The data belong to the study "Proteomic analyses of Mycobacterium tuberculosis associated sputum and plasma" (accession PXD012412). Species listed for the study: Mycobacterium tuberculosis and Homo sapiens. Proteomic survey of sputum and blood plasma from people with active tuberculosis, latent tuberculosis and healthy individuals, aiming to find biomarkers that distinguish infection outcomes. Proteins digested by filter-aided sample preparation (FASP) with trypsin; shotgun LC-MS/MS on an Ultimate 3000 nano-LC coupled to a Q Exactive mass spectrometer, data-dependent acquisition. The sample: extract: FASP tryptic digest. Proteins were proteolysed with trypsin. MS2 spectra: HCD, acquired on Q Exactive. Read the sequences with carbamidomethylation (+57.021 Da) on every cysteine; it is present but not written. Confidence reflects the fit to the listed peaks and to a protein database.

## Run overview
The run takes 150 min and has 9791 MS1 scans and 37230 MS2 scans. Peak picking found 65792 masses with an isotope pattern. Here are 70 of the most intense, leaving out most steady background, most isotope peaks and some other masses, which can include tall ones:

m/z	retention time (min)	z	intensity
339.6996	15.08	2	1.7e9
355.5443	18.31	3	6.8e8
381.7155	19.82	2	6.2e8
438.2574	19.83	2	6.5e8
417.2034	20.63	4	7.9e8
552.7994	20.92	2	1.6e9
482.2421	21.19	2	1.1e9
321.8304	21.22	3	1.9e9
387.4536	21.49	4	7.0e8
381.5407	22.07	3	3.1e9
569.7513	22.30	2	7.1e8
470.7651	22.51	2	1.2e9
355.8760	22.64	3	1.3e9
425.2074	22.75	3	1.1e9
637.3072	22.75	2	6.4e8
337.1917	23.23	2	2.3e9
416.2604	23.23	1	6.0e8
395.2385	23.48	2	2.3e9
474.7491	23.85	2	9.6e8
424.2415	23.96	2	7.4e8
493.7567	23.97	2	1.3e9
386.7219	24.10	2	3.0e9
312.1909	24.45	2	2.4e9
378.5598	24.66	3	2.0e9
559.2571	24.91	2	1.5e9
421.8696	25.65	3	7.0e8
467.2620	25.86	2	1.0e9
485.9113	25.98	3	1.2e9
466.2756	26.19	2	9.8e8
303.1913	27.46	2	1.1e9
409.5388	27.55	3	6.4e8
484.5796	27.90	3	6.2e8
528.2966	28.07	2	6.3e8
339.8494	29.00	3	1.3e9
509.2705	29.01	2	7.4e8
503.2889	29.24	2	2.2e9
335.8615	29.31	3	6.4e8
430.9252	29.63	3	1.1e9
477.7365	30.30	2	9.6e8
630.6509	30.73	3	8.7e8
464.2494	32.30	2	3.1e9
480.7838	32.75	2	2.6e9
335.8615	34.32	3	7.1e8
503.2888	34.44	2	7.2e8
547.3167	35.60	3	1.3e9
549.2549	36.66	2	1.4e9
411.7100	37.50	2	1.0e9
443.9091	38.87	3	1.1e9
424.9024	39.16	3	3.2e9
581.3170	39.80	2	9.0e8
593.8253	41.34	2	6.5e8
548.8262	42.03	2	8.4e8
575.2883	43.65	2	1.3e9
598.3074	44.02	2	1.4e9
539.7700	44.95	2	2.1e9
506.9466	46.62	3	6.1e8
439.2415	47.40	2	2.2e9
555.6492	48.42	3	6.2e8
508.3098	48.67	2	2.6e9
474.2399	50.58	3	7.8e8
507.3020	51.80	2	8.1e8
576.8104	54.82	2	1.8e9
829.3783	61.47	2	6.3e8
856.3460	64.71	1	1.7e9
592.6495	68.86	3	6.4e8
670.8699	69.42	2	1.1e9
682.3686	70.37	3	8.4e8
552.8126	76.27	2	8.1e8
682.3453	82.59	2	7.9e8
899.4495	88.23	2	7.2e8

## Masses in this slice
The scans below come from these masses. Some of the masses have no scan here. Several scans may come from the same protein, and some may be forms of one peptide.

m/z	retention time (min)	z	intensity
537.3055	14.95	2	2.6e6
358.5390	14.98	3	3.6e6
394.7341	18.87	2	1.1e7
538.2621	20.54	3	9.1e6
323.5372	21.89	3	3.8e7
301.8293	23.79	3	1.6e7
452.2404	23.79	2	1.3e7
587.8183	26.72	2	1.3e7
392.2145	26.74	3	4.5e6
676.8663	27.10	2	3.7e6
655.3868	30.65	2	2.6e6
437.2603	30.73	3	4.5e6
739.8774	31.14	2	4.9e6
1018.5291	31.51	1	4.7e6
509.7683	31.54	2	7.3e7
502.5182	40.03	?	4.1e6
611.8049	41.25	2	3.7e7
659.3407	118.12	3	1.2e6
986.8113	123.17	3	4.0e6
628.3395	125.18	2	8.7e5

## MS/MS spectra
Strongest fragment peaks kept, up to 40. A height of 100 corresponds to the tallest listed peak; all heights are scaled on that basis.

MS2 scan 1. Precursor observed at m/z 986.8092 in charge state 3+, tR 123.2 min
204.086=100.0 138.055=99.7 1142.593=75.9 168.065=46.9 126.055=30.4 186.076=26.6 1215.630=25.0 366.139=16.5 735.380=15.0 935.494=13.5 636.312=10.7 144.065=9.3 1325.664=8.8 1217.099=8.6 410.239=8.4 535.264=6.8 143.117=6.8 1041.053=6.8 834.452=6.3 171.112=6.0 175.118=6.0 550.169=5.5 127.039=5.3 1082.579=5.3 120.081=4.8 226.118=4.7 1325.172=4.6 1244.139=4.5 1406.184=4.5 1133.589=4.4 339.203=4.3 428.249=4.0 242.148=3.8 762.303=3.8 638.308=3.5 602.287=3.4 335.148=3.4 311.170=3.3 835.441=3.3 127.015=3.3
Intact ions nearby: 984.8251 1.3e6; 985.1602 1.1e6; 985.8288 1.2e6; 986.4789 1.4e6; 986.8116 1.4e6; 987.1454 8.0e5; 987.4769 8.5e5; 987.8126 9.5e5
First choice: no peptide assigned

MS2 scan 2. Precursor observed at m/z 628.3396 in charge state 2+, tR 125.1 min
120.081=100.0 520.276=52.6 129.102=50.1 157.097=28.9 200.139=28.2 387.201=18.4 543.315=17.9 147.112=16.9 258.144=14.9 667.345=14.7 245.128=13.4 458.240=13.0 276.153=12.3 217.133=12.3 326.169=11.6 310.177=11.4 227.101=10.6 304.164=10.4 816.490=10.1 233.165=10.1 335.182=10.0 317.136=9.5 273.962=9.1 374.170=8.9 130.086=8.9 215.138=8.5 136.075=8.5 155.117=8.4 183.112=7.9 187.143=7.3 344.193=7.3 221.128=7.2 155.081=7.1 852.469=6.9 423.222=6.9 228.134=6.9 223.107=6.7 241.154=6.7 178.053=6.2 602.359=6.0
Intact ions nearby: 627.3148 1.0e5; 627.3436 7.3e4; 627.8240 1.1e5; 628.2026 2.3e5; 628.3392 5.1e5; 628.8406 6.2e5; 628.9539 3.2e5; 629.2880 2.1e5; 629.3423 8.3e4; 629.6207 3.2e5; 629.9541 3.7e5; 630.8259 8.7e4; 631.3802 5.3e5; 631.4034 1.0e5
First choice: [Carbamyl]-LFTALFPFEK
Posterior probability: 90%
Peak assignments:
120.081=100.0(imm F) 520.276=52.6(y4) 129.102=50.1(a1) 157.097=28.9(b1) 200.139=28.2(n/a) 387.201=18.4(b3-H2O) 543.315=17.9(n/a) 147.112=16.9(y1) 258.144=14.9(y2-H2O) 667.345=14.7(y5) 245.128=13.4(internal-FP) 458.240=13.0(b4-H2O) 276.153=12.3(y2) 217.133=12.3(internal-FP-CO) 326.169=11.6(n/a) 310.177=11.4(n/a) 227.101=10.6(n/a) 304.164=10.4(b2) 816.490=10.1(n/a) 233.165=10.1(n/a) 335.182=10.0(n/a) 317.136=9.5(n/a) 273.962=9.1(n/a) 374.170=8.9(internal-PFE) 130.086=8.9(y1-NH3) 215.138=8.5(n/a) 136.075=8.5(n/a) 155.117=8.4(n/a) 183.112=7.9(n/a) 187.143=7.3(n/a) 344.193=7.3(n/a) 221.128=7.2(n/a) 155.081=7.1(n/a) 852.469=6.9(n/a) 423.222=6.9(y3) 228.134=6.9(n/a) 223.107=6.7(n/a) 241.154=6.7(n/a) 178.053=6.2(n/a) 602.359=6.0(n/a)

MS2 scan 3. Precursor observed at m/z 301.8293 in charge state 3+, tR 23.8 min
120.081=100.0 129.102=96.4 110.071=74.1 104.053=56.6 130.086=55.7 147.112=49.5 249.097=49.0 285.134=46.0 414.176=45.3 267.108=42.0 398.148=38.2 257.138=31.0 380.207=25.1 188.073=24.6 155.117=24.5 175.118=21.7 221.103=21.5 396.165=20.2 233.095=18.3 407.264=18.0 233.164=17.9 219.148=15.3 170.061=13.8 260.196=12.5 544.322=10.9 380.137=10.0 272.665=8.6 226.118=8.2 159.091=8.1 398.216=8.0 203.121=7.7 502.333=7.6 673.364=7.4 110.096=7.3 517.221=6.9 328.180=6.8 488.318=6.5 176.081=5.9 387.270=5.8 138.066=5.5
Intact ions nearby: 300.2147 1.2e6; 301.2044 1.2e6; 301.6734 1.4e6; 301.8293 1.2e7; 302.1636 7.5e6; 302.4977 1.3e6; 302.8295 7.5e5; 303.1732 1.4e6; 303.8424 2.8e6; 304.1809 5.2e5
First choice: VMEHFIK
Posterior probability: 99%
Peak assignments:
120.081=100.0(imm F) 129.102=96.4(y1-H2O) 110.071=74.1(imm H) 104.053=56.6(imm M) 130.086=55.7(y1-NH3) 147.112=49.5(y1) 249.097=49.0(n/a) 285.134=46.0(n/a) 414.176=45.3(internal-EHF) 267.108=42.0(n/a) 398.148=38.2(internal-MEH) 257.138=31.0(n/a) 380.207=25.1(n/a) 188.073=24.6(n/a) 155.117=24.5(n/a) 175.118=21.7(n/a) 221.103=21.5(n/a) 396.165=20.2(internal-EHF-H2O) 233.095=18.3(n/a) 407.264=18.0(y3) 233.164=17.9(n/a) 219.148=15.3(n/a) 170.061=13.8(n/a) 260.196=12.5(y2) 544.322=10.9(y4) 380.137=10.0(internal-MEH-H2O) 272.665=8.6(y4++) 226.118=8.2(n/a) 159.091=8.1(n/a) 398.216=8.0(internal-HFI) 203.121=7.7(a2) 502.333=7.6(n/a) 673.364=7.4(y5) 110.096=7.3(n/a) 517.221=6.9(n/a) 328.180=6.8(y5-H2O++) 488.318=6.5(n/a) 176.081=5.9(n/a) 387.270=5.8(n/a) 138.066=5.5(n/a)

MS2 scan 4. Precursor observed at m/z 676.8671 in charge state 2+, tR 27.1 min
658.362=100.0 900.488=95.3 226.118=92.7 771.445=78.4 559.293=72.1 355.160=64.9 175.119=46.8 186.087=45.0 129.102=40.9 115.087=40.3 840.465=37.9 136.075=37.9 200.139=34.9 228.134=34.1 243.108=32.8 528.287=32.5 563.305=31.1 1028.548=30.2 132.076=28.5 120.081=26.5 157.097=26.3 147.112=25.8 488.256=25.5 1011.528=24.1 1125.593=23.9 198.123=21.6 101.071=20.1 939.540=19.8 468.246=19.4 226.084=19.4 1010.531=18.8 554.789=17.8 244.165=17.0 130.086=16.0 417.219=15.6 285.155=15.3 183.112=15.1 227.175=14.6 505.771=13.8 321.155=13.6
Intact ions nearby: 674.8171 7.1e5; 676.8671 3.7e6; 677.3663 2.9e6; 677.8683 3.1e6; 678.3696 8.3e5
First choice: VGAPQEIVAANQR
Posterior probability: 99%
Peak assignments:
658.362=100.0(y6) 900.488=95.3(y8) 226.118=92.7(internal-PQ) 771.445=78.4(y7) 559.293=72.1(y5) 355.160=64.9(internal-PQE) 175.119=46.8(y1) 186.087=45.0(internal-AN) 129.102=40.9(a2) 115.087=40.3(n/a) 840.465=37.9(n/a) 136.075=37.9(n/a) 200.139=34.9(a3) 228.134=34.1(b3) 243.108=32.8(internal-NQ) 528.287=32.5(n/a) 563.305=31.1(y10++) 1028.548=30.2(y9) 132.076=28.5(n/a) 120.081=26.5(n/a) 157.097=26.3(b2) 147.112=25.8(n/a) 488.256=25.5(y4) 1011.528=24.1(y9-NH3) 1125.593=23.9(y10) 198.123=21.6(internal-PQ-CO) 101.071=20.1(imm Q) 939.540=19.8(n/a) 468.246=19.4(internal-PQEI) 226.084=19.4(n/a) 1010.531=18.8(y9-H2O) 554.789=17.8(y10-NH3++) 244.165=17.0(n/a) 130.086=16.0(n/a) 417.219=15.6(y3) 285.155=15.3(n/a) 183.112=15.1(n/a) 227.175=14.6(n/a) 505.771=13.8(y9-H2O++) 321.155=13.6(n/a)

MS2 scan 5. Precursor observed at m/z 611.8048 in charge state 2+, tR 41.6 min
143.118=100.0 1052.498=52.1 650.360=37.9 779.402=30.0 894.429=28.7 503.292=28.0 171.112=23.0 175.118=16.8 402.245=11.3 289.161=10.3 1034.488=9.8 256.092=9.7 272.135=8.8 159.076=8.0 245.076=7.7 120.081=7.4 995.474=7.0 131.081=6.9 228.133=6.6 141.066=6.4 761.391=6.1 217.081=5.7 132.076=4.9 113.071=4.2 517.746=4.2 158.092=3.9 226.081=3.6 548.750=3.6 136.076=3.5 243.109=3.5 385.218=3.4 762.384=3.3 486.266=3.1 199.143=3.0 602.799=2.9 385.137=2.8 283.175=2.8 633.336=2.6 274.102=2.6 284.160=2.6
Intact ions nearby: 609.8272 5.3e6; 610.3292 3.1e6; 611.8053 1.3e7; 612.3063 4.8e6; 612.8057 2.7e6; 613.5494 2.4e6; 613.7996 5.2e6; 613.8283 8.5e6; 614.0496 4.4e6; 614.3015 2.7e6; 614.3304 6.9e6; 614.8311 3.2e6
First choice: GIGTDEFTLNR
Posterior probability: 99%
Peak assignments:
143.118=100.0(a2) 1052.498=52.1(y9) 650.360=37.9(y5) 779.402=30.0(y6) 894.429=28.7(y7) 503.292=28.0(y4) 171.112=23.0(b2) 175.118=16.8(y1) 402.245=11.3(y3) 289.161=10.3(y2) 1034.488=9.8(y9-H2O) 256.092=9.7(internal-GTD-H2O) 272.135=8.8(y2-NH3) 159.076=8.0(internal-GT) 245.076=7.7(internal-DE) 120.081=7.4(imm F) 995.474=7.0(y8) 131.081=6.9(internal-GT-CO) 228.133=6.6(b3) 141.066=6.4(internal-GT-H2O) 761.391=6.1(y6-H2O) 217.081=5.7(internal-TD) 132.076=4.9(n/a) 113.071=4.2(n/a) 517.746=4.2(y9-H2O++) 158.092=3.9(y1-NH3) 226.081=3.6(n/a) 548.750=3.6(n/a) 136.076=3.5(n/a) 243.109=3.5(n/a) 385.218=3.4(y3-NH3) 762.384=3.3(n/a) 486.266=3.1(y4-NH3) 199.143=3.0(n/a) 602.799=2.9(prec-H2O++) 385.137=2.8(n/a) 283.175=2.8(n/a) 633.336=2.6(y5-NH3) 274.102=2.6(internal-GTD) 284.160=2.6(n/a)

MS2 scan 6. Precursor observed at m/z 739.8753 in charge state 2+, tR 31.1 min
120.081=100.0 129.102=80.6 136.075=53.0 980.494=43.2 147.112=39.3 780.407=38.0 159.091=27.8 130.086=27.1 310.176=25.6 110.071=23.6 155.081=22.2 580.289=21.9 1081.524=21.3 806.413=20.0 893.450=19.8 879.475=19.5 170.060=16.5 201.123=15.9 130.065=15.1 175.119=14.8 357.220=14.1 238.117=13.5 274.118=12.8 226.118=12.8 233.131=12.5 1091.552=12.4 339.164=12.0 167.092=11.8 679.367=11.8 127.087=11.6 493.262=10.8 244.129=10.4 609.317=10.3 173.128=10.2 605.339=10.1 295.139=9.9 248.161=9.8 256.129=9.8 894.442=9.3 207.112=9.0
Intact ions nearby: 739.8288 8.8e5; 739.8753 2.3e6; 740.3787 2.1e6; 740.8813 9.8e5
First choice: KDISQAYYTVYK
Posterior probability: 75%
Peak assignments:
120.081=100.0(n/a) 129.102=80.6(y1-H2O) 136.075=53.0(imm Y) 980.494=43.2(n/a) 147.112=39.3(y1) 780.407=38.0(n/a) 159.091=27.8(n/a) 130.086=27.1(y1-NH3) 310.176=25.6(y2) 110.071=23.6(n/a) 155.081=22.2(n/a) 580.289=21.9(n/a) 1081.524=21.3(n/a) 806.413=20.0(b7) 893.450=19.8(n/a) 879.475=19.5(n/a) 170.060=16.5(n/a) 201.123=15.9(n/a) 130.065=15.1(n/a) 175.119=14.8(n/a) 357.220=14.1(n/a) 238.117=13.5(n/a) 274.118=12.8(n/a) 226.118=12.8(b2-H2O) 233.131=12.5(n/a) 1091.552=12.4(n/a) 339.164=12.0(n/a) 167.092=11.8(n/a) 679.367=11.8(n/a) 127.087=11.6(n/a) 493.262=10.8(y4-NH3) 244.129=10.4(b2) 609.317=10.3(y10-H2O++) 173.128=10.2(n/a) 605.339=10.1(n/a) 295.139=9.9(n/a) 248.161=9.8(n/a) 256.129=9.8(n/a) 894.442=9.3(n/a) 207.112=9.0(n/a)

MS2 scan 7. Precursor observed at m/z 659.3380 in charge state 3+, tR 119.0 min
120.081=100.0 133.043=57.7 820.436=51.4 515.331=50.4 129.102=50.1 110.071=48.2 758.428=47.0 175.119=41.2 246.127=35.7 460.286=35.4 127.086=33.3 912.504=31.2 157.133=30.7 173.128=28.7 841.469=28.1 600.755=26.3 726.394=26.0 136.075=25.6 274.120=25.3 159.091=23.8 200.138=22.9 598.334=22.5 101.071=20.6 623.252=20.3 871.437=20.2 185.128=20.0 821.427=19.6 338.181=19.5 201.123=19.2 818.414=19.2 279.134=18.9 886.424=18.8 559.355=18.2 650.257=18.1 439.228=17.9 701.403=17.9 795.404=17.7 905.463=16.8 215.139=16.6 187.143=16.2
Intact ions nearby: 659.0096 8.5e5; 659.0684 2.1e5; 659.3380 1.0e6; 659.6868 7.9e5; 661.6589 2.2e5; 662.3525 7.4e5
First choice: TQQGLQETLASDITDVQK selected as M+1
Posterior probability: 60%
Also possible: LSCSVLNSSPAMRGGARGR (confidence 5%)
Peak assignments (first sequence):
120.081=100.0(n/a) 133.043=57.7(n/a) 820.436=51.4(n/a) 515.331=50.4(n/a) 129.102=50.1(y1-H2O) 110.071=48.2(n/a) 758.428=47.0(n/a) 175.119=41.2(n/a) 246.127=35.7(n/a) 460.286=35.4(n/a) 127.086=33.3(n/a) 912.504=31.2(n/a) 157.133=30.7(n/a) 173.128=28.7(n/a) 841.469=28.1(n/a) 600.755=26.3(n/a) 726.394=26.0(n/a) 136.075=25.6(n/a) 274.120=25.3(n/a) 159.091=23.8(n/a) 200.138=22.9(n/a) 598.334=22.5(n/a) 101.071=20.6(imm Q) 623.252=20.3(n/a) 871.437=20.2(n/a) 185.128=20.0(n/a) 821.427=19.6(n/a) 338.181=19.5(n/a) 201.123=19.2(n/a) 818.414=19.2(y7) 279.134=18.9(n/a) 886.424=18.8(b8) 559.355=18.2(n/a) 650.257=18.1(n/a) 439.228=17.9(n/a) 701.403=17.9(n/a) 795.404=17.7(n/a) 905.463=16.8(y8) 215.139=16.6(n/a) 187.143=16.2(n/a)

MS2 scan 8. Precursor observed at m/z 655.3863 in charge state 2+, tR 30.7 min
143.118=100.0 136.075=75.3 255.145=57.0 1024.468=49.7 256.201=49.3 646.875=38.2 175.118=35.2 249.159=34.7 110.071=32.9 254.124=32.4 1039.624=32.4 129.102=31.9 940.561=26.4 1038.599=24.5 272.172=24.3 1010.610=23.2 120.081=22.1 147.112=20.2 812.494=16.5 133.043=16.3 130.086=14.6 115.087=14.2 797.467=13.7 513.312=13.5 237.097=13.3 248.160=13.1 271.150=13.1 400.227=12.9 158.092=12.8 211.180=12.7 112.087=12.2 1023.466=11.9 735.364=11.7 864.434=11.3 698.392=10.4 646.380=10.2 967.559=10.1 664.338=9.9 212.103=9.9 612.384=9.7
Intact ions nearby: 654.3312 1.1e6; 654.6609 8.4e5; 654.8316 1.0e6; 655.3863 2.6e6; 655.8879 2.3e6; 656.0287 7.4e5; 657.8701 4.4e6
First choice: NRVQSLVLGAPR
Posterior probability: 99%
Peak assignments:
143.118=100.0(n/a) 136.075=75.3(n/a) 255.145=57.0(y2-NH3) 1024.468=49.7(n/a) 256.201=49.3(n/a) 646.875=38.2(prec-NH3++) 175.118=35.2(y1) 249.159=34.7(n/a) 110.071=32.9(n/a) 254.124=32.4(b2-NH3) 1039.624=32.4(y10) 129.102=31.9(n/a) 940.561=26.4(y9) 1038.599=24.5(b10) 272.172=24.3(y2) 1010.610=23.2(a10) 120.081=22.1(n/a) 147.112=20.2(n/a) 812.494=16.5(y8) 133.043=16.3(n/a) 130.086=14.6(n/a) 115.087=14.2(n/a) 797.467=13.7(b7) 513.312=13.5(y5) 237.097=13.3(n/a) 248.160=13.1(n/a) 271.150=13.1(b2) 400.227=12.9(y4) 158.092=12.8(y1-NH3) 211.180=12.7(n/a) 112.087=12.2(imm R-NH3) 1023.466=11.9(n/a) 735.364=11.7(n/a) 864.434=11.3(n/a) 698.392=10.4(b6) 646.380=10.2(prec-H2O++) 967.559=10.1(b9) 664.338=9.9(n/a) 212.103=9.9(n/a) 612.384=9.7(y6)

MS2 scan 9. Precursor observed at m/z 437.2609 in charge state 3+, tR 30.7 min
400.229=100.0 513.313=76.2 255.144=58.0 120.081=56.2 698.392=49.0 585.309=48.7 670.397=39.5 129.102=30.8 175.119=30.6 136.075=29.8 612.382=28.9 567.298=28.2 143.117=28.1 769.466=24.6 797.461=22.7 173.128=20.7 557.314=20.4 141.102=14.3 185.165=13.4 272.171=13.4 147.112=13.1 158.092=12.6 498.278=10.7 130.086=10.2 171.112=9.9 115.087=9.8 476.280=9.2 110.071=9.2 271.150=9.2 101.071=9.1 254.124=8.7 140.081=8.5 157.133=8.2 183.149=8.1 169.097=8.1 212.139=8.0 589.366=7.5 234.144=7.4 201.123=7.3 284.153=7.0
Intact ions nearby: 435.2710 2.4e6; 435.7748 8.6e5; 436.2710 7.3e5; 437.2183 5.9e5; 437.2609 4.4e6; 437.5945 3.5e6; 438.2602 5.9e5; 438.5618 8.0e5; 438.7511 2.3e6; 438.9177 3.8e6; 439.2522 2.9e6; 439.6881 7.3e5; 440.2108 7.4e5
The same neutral mass as scan 8, in a different charge state and at about the same time. The peaks in common include that scan's b2, b6, b7, y1, y2, y4, y5 and y6.
First choice: NRVQSLVLGAPR
Posterior probability: 99%
Peak assignments:
400.229=100.0(y4) 513.313=76.2(y5) 255.144=58.0(y2-NH3) 120.081=56.2(n/a) 698.392=49.0(b6) 585.309=48.7(b5) 670.397=39.5(a6) 129.102=30.8(n/a) 175.119=30.6(y1) 136.075=29.8(n/a) 612.382=28.9(y6) 567.298=28.2(b5-H2O) 143.117=28.1(internal-LG-CO) 769.466=24.6(a7) 797.461=22.7(b7) 173.128=20.7(internal-SL-CO) 557.314=20.4(a5) 141.102=14.3(internal-AP-CO) 185.165=13.4(n/a) 272.171=13.4(y2) 147.112=13.1(n/a) 158.092=12.6(y1-NH3) 498.278=10.7(b4) 130.086=10.2(n/a) 171.112=9.9(internal-LG) 115.087=9.8(n/a) 476.280=9.2(n/a) 110.071=9.2(n/a) 271.150=9.2(b2) 101.071=9.1(imm Q) 254.124=8.7(b2-NH3) 140.081=8.5(n/a) 157.133=8.2(n/a) 183.149=8.1(n/a) 169.097=8.1(internal-AP) 212.139=8.0(n/a) 589.366=7.5(y11-H2O++) 234.144=7.4(n/a) 201.123=7.3(internal-SL) 284.153=7.0(b5-H2O++)

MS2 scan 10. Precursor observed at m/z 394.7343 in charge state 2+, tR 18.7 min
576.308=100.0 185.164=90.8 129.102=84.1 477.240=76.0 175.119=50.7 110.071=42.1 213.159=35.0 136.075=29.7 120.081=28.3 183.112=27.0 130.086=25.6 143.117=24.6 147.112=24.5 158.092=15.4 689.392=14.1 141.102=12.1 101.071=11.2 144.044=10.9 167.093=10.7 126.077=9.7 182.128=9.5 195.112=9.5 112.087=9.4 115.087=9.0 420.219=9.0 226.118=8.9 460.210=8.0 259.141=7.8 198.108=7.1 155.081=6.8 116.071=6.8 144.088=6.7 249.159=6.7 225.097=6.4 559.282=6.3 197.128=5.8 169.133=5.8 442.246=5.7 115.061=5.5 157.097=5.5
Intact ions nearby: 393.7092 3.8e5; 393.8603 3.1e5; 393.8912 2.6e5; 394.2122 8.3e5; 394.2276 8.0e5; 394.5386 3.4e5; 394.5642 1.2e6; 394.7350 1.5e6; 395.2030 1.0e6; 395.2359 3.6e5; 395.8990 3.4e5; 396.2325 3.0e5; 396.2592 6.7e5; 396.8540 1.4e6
First choice: VLVGGSTR
Posterior probability: 99%
Peak assignments:
576.308=100.0(y6) 185.164=90.8(a2) 129.102=84.1(internal-VG-CO) 477.240=76.0(y5) 175.119=50.7(y1) 110.071=42.1(n/a) 213.159=35.0(b2) 136.075=29.7(n/a) 120.081=28.3(n/a) 183.112=27.0(n/a) 130.086=25.6(n/a) 143.117=24.6(n/a) 147.112=24.5(n/a) 158.092=15.4(y1-NH3) 689.392=14.1(y7) 141.102=12.1(n/a) 101.071=11.2(n/a) 144.044=10.9(n/a) 167.093=10.7(n/a) 126.077=9.7(n/a) 182.128=9.5(n/a) 195.112=9.5(n/a) 112.087=9.4(imm R-NH3) 115.087=9.0(n/a) 420.219=9.0(y4) 226.118=8.9(n/a) 460.210=8.0(y5-NH3) 259.141=7.8(y2-NH3) 198.108=7.1(n/a) 155.081=6.8(n/a) 116.071=6.8(n/a) 144.088=6.7(n/a) 249.159=6.7(n/a) 225.097=6.4(n/a) 559.282=6.3(y6-NH3) 197.128=5.8(n/a) 169.133=5.8(n/a) 442.246=5.7(n/a) 115.061=5.5(n/a) 157.097=5.5(internal-VG)

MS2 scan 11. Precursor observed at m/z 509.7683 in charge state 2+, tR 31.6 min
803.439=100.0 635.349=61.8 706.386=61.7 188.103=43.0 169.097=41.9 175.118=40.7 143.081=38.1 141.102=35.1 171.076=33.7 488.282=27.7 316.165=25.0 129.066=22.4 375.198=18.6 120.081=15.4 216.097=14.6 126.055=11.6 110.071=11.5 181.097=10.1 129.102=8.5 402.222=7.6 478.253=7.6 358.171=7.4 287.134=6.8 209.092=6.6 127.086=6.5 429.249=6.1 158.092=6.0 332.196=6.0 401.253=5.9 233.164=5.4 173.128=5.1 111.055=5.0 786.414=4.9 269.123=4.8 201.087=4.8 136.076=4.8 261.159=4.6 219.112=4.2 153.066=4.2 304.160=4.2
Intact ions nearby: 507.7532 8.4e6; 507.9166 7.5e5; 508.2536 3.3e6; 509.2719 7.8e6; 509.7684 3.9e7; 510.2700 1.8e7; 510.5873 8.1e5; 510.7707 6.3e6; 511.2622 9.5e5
First choice: NTPAFLAER
Posterior probability: 99%
Peak assignments:
803.439=100.0(y7) 635.349=61.8(y5) 706.386=61.7(y6) 188.103=43.0(a2) 169.097=41.9(internal-PA) 175.118=40.7(y1) 143.081=38.1(n/a) 141.102=35.1(internal-PA-CO) 171.076=33.7(n/a) 488.282=27.7(y4) 316.165=25.0(internal-PAF) 129.066=22.4(n/a) 375.198=18.6(y3) 120.081=15.4(imm F) 216.097=14.6(b2) 126.055=11.6(n/a) 110.071=11.5(n/a) 181.097=10.1(n/a) 129.102=8.5(n/a) 402.222=7.6(y7++) 478.253=7.6(n/a) 358.171=7.4(y3-NH3) 287.134=6.8(y2-NH3) 209.092=6.6(n/a) 127.086=6.5(n/a) 429.249=6.1(internal-PAFL) 158.092=6.0(y1-NH3) 332.196=6.0(internal-AFL) 401.253=5.9(n/a) 233.164=5.4(internal-FL-CO) 173.128=5.1(n/a) 111.055=5.0(n/a) 786.414=4.9(y7-NH3) 269.123=4.8(n/a) 201.087=4.8(internal-AE) 136.076=4.8(n/a) 261.159=4.6(internal-FL) 219.112=4.2(internal-AF) 153.066=4.2(n/a) 304.160=4.2(y2)

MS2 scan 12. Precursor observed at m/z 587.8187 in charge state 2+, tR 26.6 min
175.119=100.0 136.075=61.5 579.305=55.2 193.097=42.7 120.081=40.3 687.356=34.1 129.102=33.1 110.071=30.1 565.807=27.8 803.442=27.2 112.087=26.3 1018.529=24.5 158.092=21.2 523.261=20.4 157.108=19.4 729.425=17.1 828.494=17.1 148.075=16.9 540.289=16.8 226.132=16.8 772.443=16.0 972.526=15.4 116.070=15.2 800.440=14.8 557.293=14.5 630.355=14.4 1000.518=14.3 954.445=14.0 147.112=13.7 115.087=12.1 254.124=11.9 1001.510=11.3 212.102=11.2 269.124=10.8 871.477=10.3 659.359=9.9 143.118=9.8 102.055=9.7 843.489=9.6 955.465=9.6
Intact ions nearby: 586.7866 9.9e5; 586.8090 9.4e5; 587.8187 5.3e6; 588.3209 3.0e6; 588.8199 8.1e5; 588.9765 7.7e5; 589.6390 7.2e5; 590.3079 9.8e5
First choice: RNTPAFLAER
Posterior probability: 99%
Peak assignments:
175.119=100.0(y1) 136.075=61.5(n/a) 579.305=55.2(prec-NH3++) 193.097=42.7(n/a) 120.081=40.3(imm F) 687.356=34.1(b6) 129.102=33.1(n/a) 110.071=30.1(n/a) 565.807=27.8(n/a) 803.442=27.2(y7) 112.087=26.3(imm R-NH3) 1018.529=24.5(y9) 158.092=21.2(y1-NH3) 523.261=20.4(b5-NH3) 157.108=19.4(y1-H2O) 729.425=17.1(n/a) 828.494=17.1(n/a) 148.075=16.9(n/a) 540.289=16.8(b5) 226.132=16.8(n/a) 772.443=16.0(a7) 972.526=15.4(a9) 116.070=15.2(n/a) 800.440=14.8(b7) 557.293=14.5(n/a) 630.355=14.4(n/a) 1000.518=14.3(b9) 954.445=14.0(n/a) 147.112=13.7(n/a) 115.087=12.1(n/a) 254.124=11.9(b2-NH3) 1001.510=11.3(y9-NH3) 212.102=11.2(n/a) 269.124=10.8(n/a) 871.477=10.3(b8) 659.359=9.9(a6) 143.118=9.8(n/a) 102.055=9.7(imm E) 843.489=9.6(n/a) 955.465=9.6(n/a)

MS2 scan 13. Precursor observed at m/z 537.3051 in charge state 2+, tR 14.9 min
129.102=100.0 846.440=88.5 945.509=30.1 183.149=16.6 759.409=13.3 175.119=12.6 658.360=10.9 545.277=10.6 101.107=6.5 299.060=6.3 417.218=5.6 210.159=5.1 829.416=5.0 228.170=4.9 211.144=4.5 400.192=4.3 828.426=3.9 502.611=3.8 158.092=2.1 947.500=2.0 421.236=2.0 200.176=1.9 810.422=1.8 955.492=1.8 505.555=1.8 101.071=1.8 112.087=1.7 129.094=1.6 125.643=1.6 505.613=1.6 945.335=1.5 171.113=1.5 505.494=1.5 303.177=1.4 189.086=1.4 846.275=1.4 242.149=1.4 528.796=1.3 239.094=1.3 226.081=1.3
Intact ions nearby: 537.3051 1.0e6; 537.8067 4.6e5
First choice: KVSTLQNQR
Posterior probability: 99%
Peak assignments:
129.102=100.0(n/a) 846.440=88.5(y7) 945.509=30.1(y8) 183.149=16.6(n/a) 759.409=13.3(y6) 175.119=12.6(y1) 658.360=10.9(y5) 545.277=10.6(y4) 101.107=6.5(a1) 299.060=6.3(n/a) 417.218=5.6(y3) 210.159=5.1(b2-H2O) 829.416=5.0(y7-NH3) 228.170=4.9(b2) 211.144=4.5(b2-NH3) 400.192=4.3(y3-NH3) 828.426=3.9(y7-H2O) 502.611=3.8(n/a) 158.092=2.1(y1-NH3) 947.500=2.0(n/a) 421.236=2.0(n/a) 200.176=1.9(a2) 810.422=1.8(n/a) 955.492=1.8(n/a) 505.555=1.8(n/a) 101.071=1.8(imm Q) 112.087=1.7(imm R-NH3) 129.094=1.6(n/a) 125.643=1.6(n/a) 505.613=1.6(n/a) 945.335=1.5(n/a) 171.113=1.5(n/a) 505.494=1.5(n/a) 303.177=1.4(y2) 189.086=1.4(internal-ST) 846.275=1.4(n/a) 242.149=1.4(internal-LQ) 528.796=1.3(prec-NH3++) 239.094=1.3(n/a) 226.081=1.3(n/a)

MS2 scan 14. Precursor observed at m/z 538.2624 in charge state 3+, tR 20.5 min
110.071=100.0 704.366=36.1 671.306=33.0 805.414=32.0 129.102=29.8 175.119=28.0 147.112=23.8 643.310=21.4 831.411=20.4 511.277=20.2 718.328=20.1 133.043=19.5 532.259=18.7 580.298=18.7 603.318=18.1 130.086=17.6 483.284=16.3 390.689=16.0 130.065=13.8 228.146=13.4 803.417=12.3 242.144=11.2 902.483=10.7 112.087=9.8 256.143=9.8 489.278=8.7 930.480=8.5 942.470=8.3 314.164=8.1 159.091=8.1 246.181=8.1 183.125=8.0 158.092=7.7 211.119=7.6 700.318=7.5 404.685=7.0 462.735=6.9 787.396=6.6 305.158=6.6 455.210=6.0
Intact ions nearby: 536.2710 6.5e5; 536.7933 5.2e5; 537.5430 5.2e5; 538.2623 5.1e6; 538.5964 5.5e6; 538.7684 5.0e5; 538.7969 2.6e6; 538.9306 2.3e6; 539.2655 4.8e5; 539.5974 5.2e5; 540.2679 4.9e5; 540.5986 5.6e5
First choice: RAPWCHTTNSQVR
Posterior probability: 99%
Peak assignments:
110.071=100.0(imm H) 704.366=36.1(y6) 671.306=33.0(b5) 805.414=32.0(y7) 129.102=29.8(n/a) 175.119=28.0(y1) 147.112=23.8(n/a) 643.310=21.4(a5) 831.411=20.4(n/a) 511.277=20.2(b4) 718.328=20.1(n/a) 133.043=19.5(imm C(cam)) 532.259=18.7(prec-H2O+++) 580.298=18.7(n/a) 603.318=18.1(y5) 130.086=17.6(n/a) 483.284=16.3(a4) 390.689=16.0(n/a) 130.065=13.8(n/a) 228.146=13.4(b2) 803.417=12.3(n/a) 242.144=11.2(n/a) 902.483=10.7(n/a) 112.087=9.8(imm R-NH3) 256.143=9.8(b4++) 489.278=8.7(y4) 930.480=8.5(n/a) 942.470=8.3(y8) 314.164=8.1(n/a) 159.091=8.1(imm W) 246.181=8.1(n/a) 183.125=8.0(n/a) 158.092=7.7(y1-NH3) 211.119=7.6(b2-NH3) 700.318=7.5(n/a) 404.685=7.0(b6++) 462.735=6.9(y8-H2O++) 787.396=6.6(y7-H2O) 305.158=6.6(n/a) 455.210=6.0(b7++)

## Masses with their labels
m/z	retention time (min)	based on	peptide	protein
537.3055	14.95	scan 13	KVSTLQNQR	ITGAM
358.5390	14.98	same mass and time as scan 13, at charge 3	KVSTLQNQR	ITGAM
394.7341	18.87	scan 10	VLVGGSTR	HSPA5 (or a close relative)
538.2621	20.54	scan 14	RAPWCHTTNSQVR	PLG
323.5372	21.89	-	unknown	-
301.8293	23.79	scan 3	VMEHFIK	HSPA5
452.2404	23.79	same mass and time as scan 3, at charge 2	VMEHFIK	HSPA5
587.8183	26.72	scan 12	RNTPAFLAER	ANXA3
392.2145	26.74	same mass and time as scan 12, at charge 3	RNTPAFLAER	ANXA3
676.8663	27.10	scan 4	VGAPQEIVAANQR	ITGAM
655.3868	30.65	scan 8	NRVQSLVLGAPR	ITGAM
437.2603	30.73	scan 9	NRVQSLVLGAPR	ITGAM
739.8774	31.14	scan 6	KDISQAYYTVYK (uncertain)	ANXA3, if the peptide is right
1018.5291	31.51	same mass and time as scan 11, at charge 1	NTPAFLAER	ANXA3
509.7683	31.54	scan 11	NTPAFLAER	ANXA3
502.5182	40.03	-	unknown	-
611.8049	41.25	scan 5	GIGTDEFTLNR	ANXA3
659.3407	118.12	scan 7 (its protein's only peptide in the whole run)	TQQGLQETLASDITDVQK selected as M+1 (uncertain)	MAJIN, if the peptide is right (rests on one peptide)
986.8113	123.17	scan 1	unknown	-
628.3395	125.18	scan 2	[Carbamyl]-LFTALFPFEK	ITGAM

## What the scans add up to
- Scans 2, 4, 8, 9 and 13: 4 peptides of Integrin alpha-M (ITGAM, P11215). These scans cover residues 48-60, 414-425, 759-768 and 830-838 of its 1152 residues.
- Scans 3 and 10: 2 peptides of Endoplasmic reticulum chaperone BiP (HSPA5, P11021). These scans cover residues 262-268 and 360-367 of its 654 residues. 1 of the peptides could also come from a close relative.
- Scans 5, 11 and 12: 3 peptides of Annexin A3 (ANXA3, P12429). These scans cover residues 248-257 and 264-274 of its 323 residues. Scan 6 may belong here too.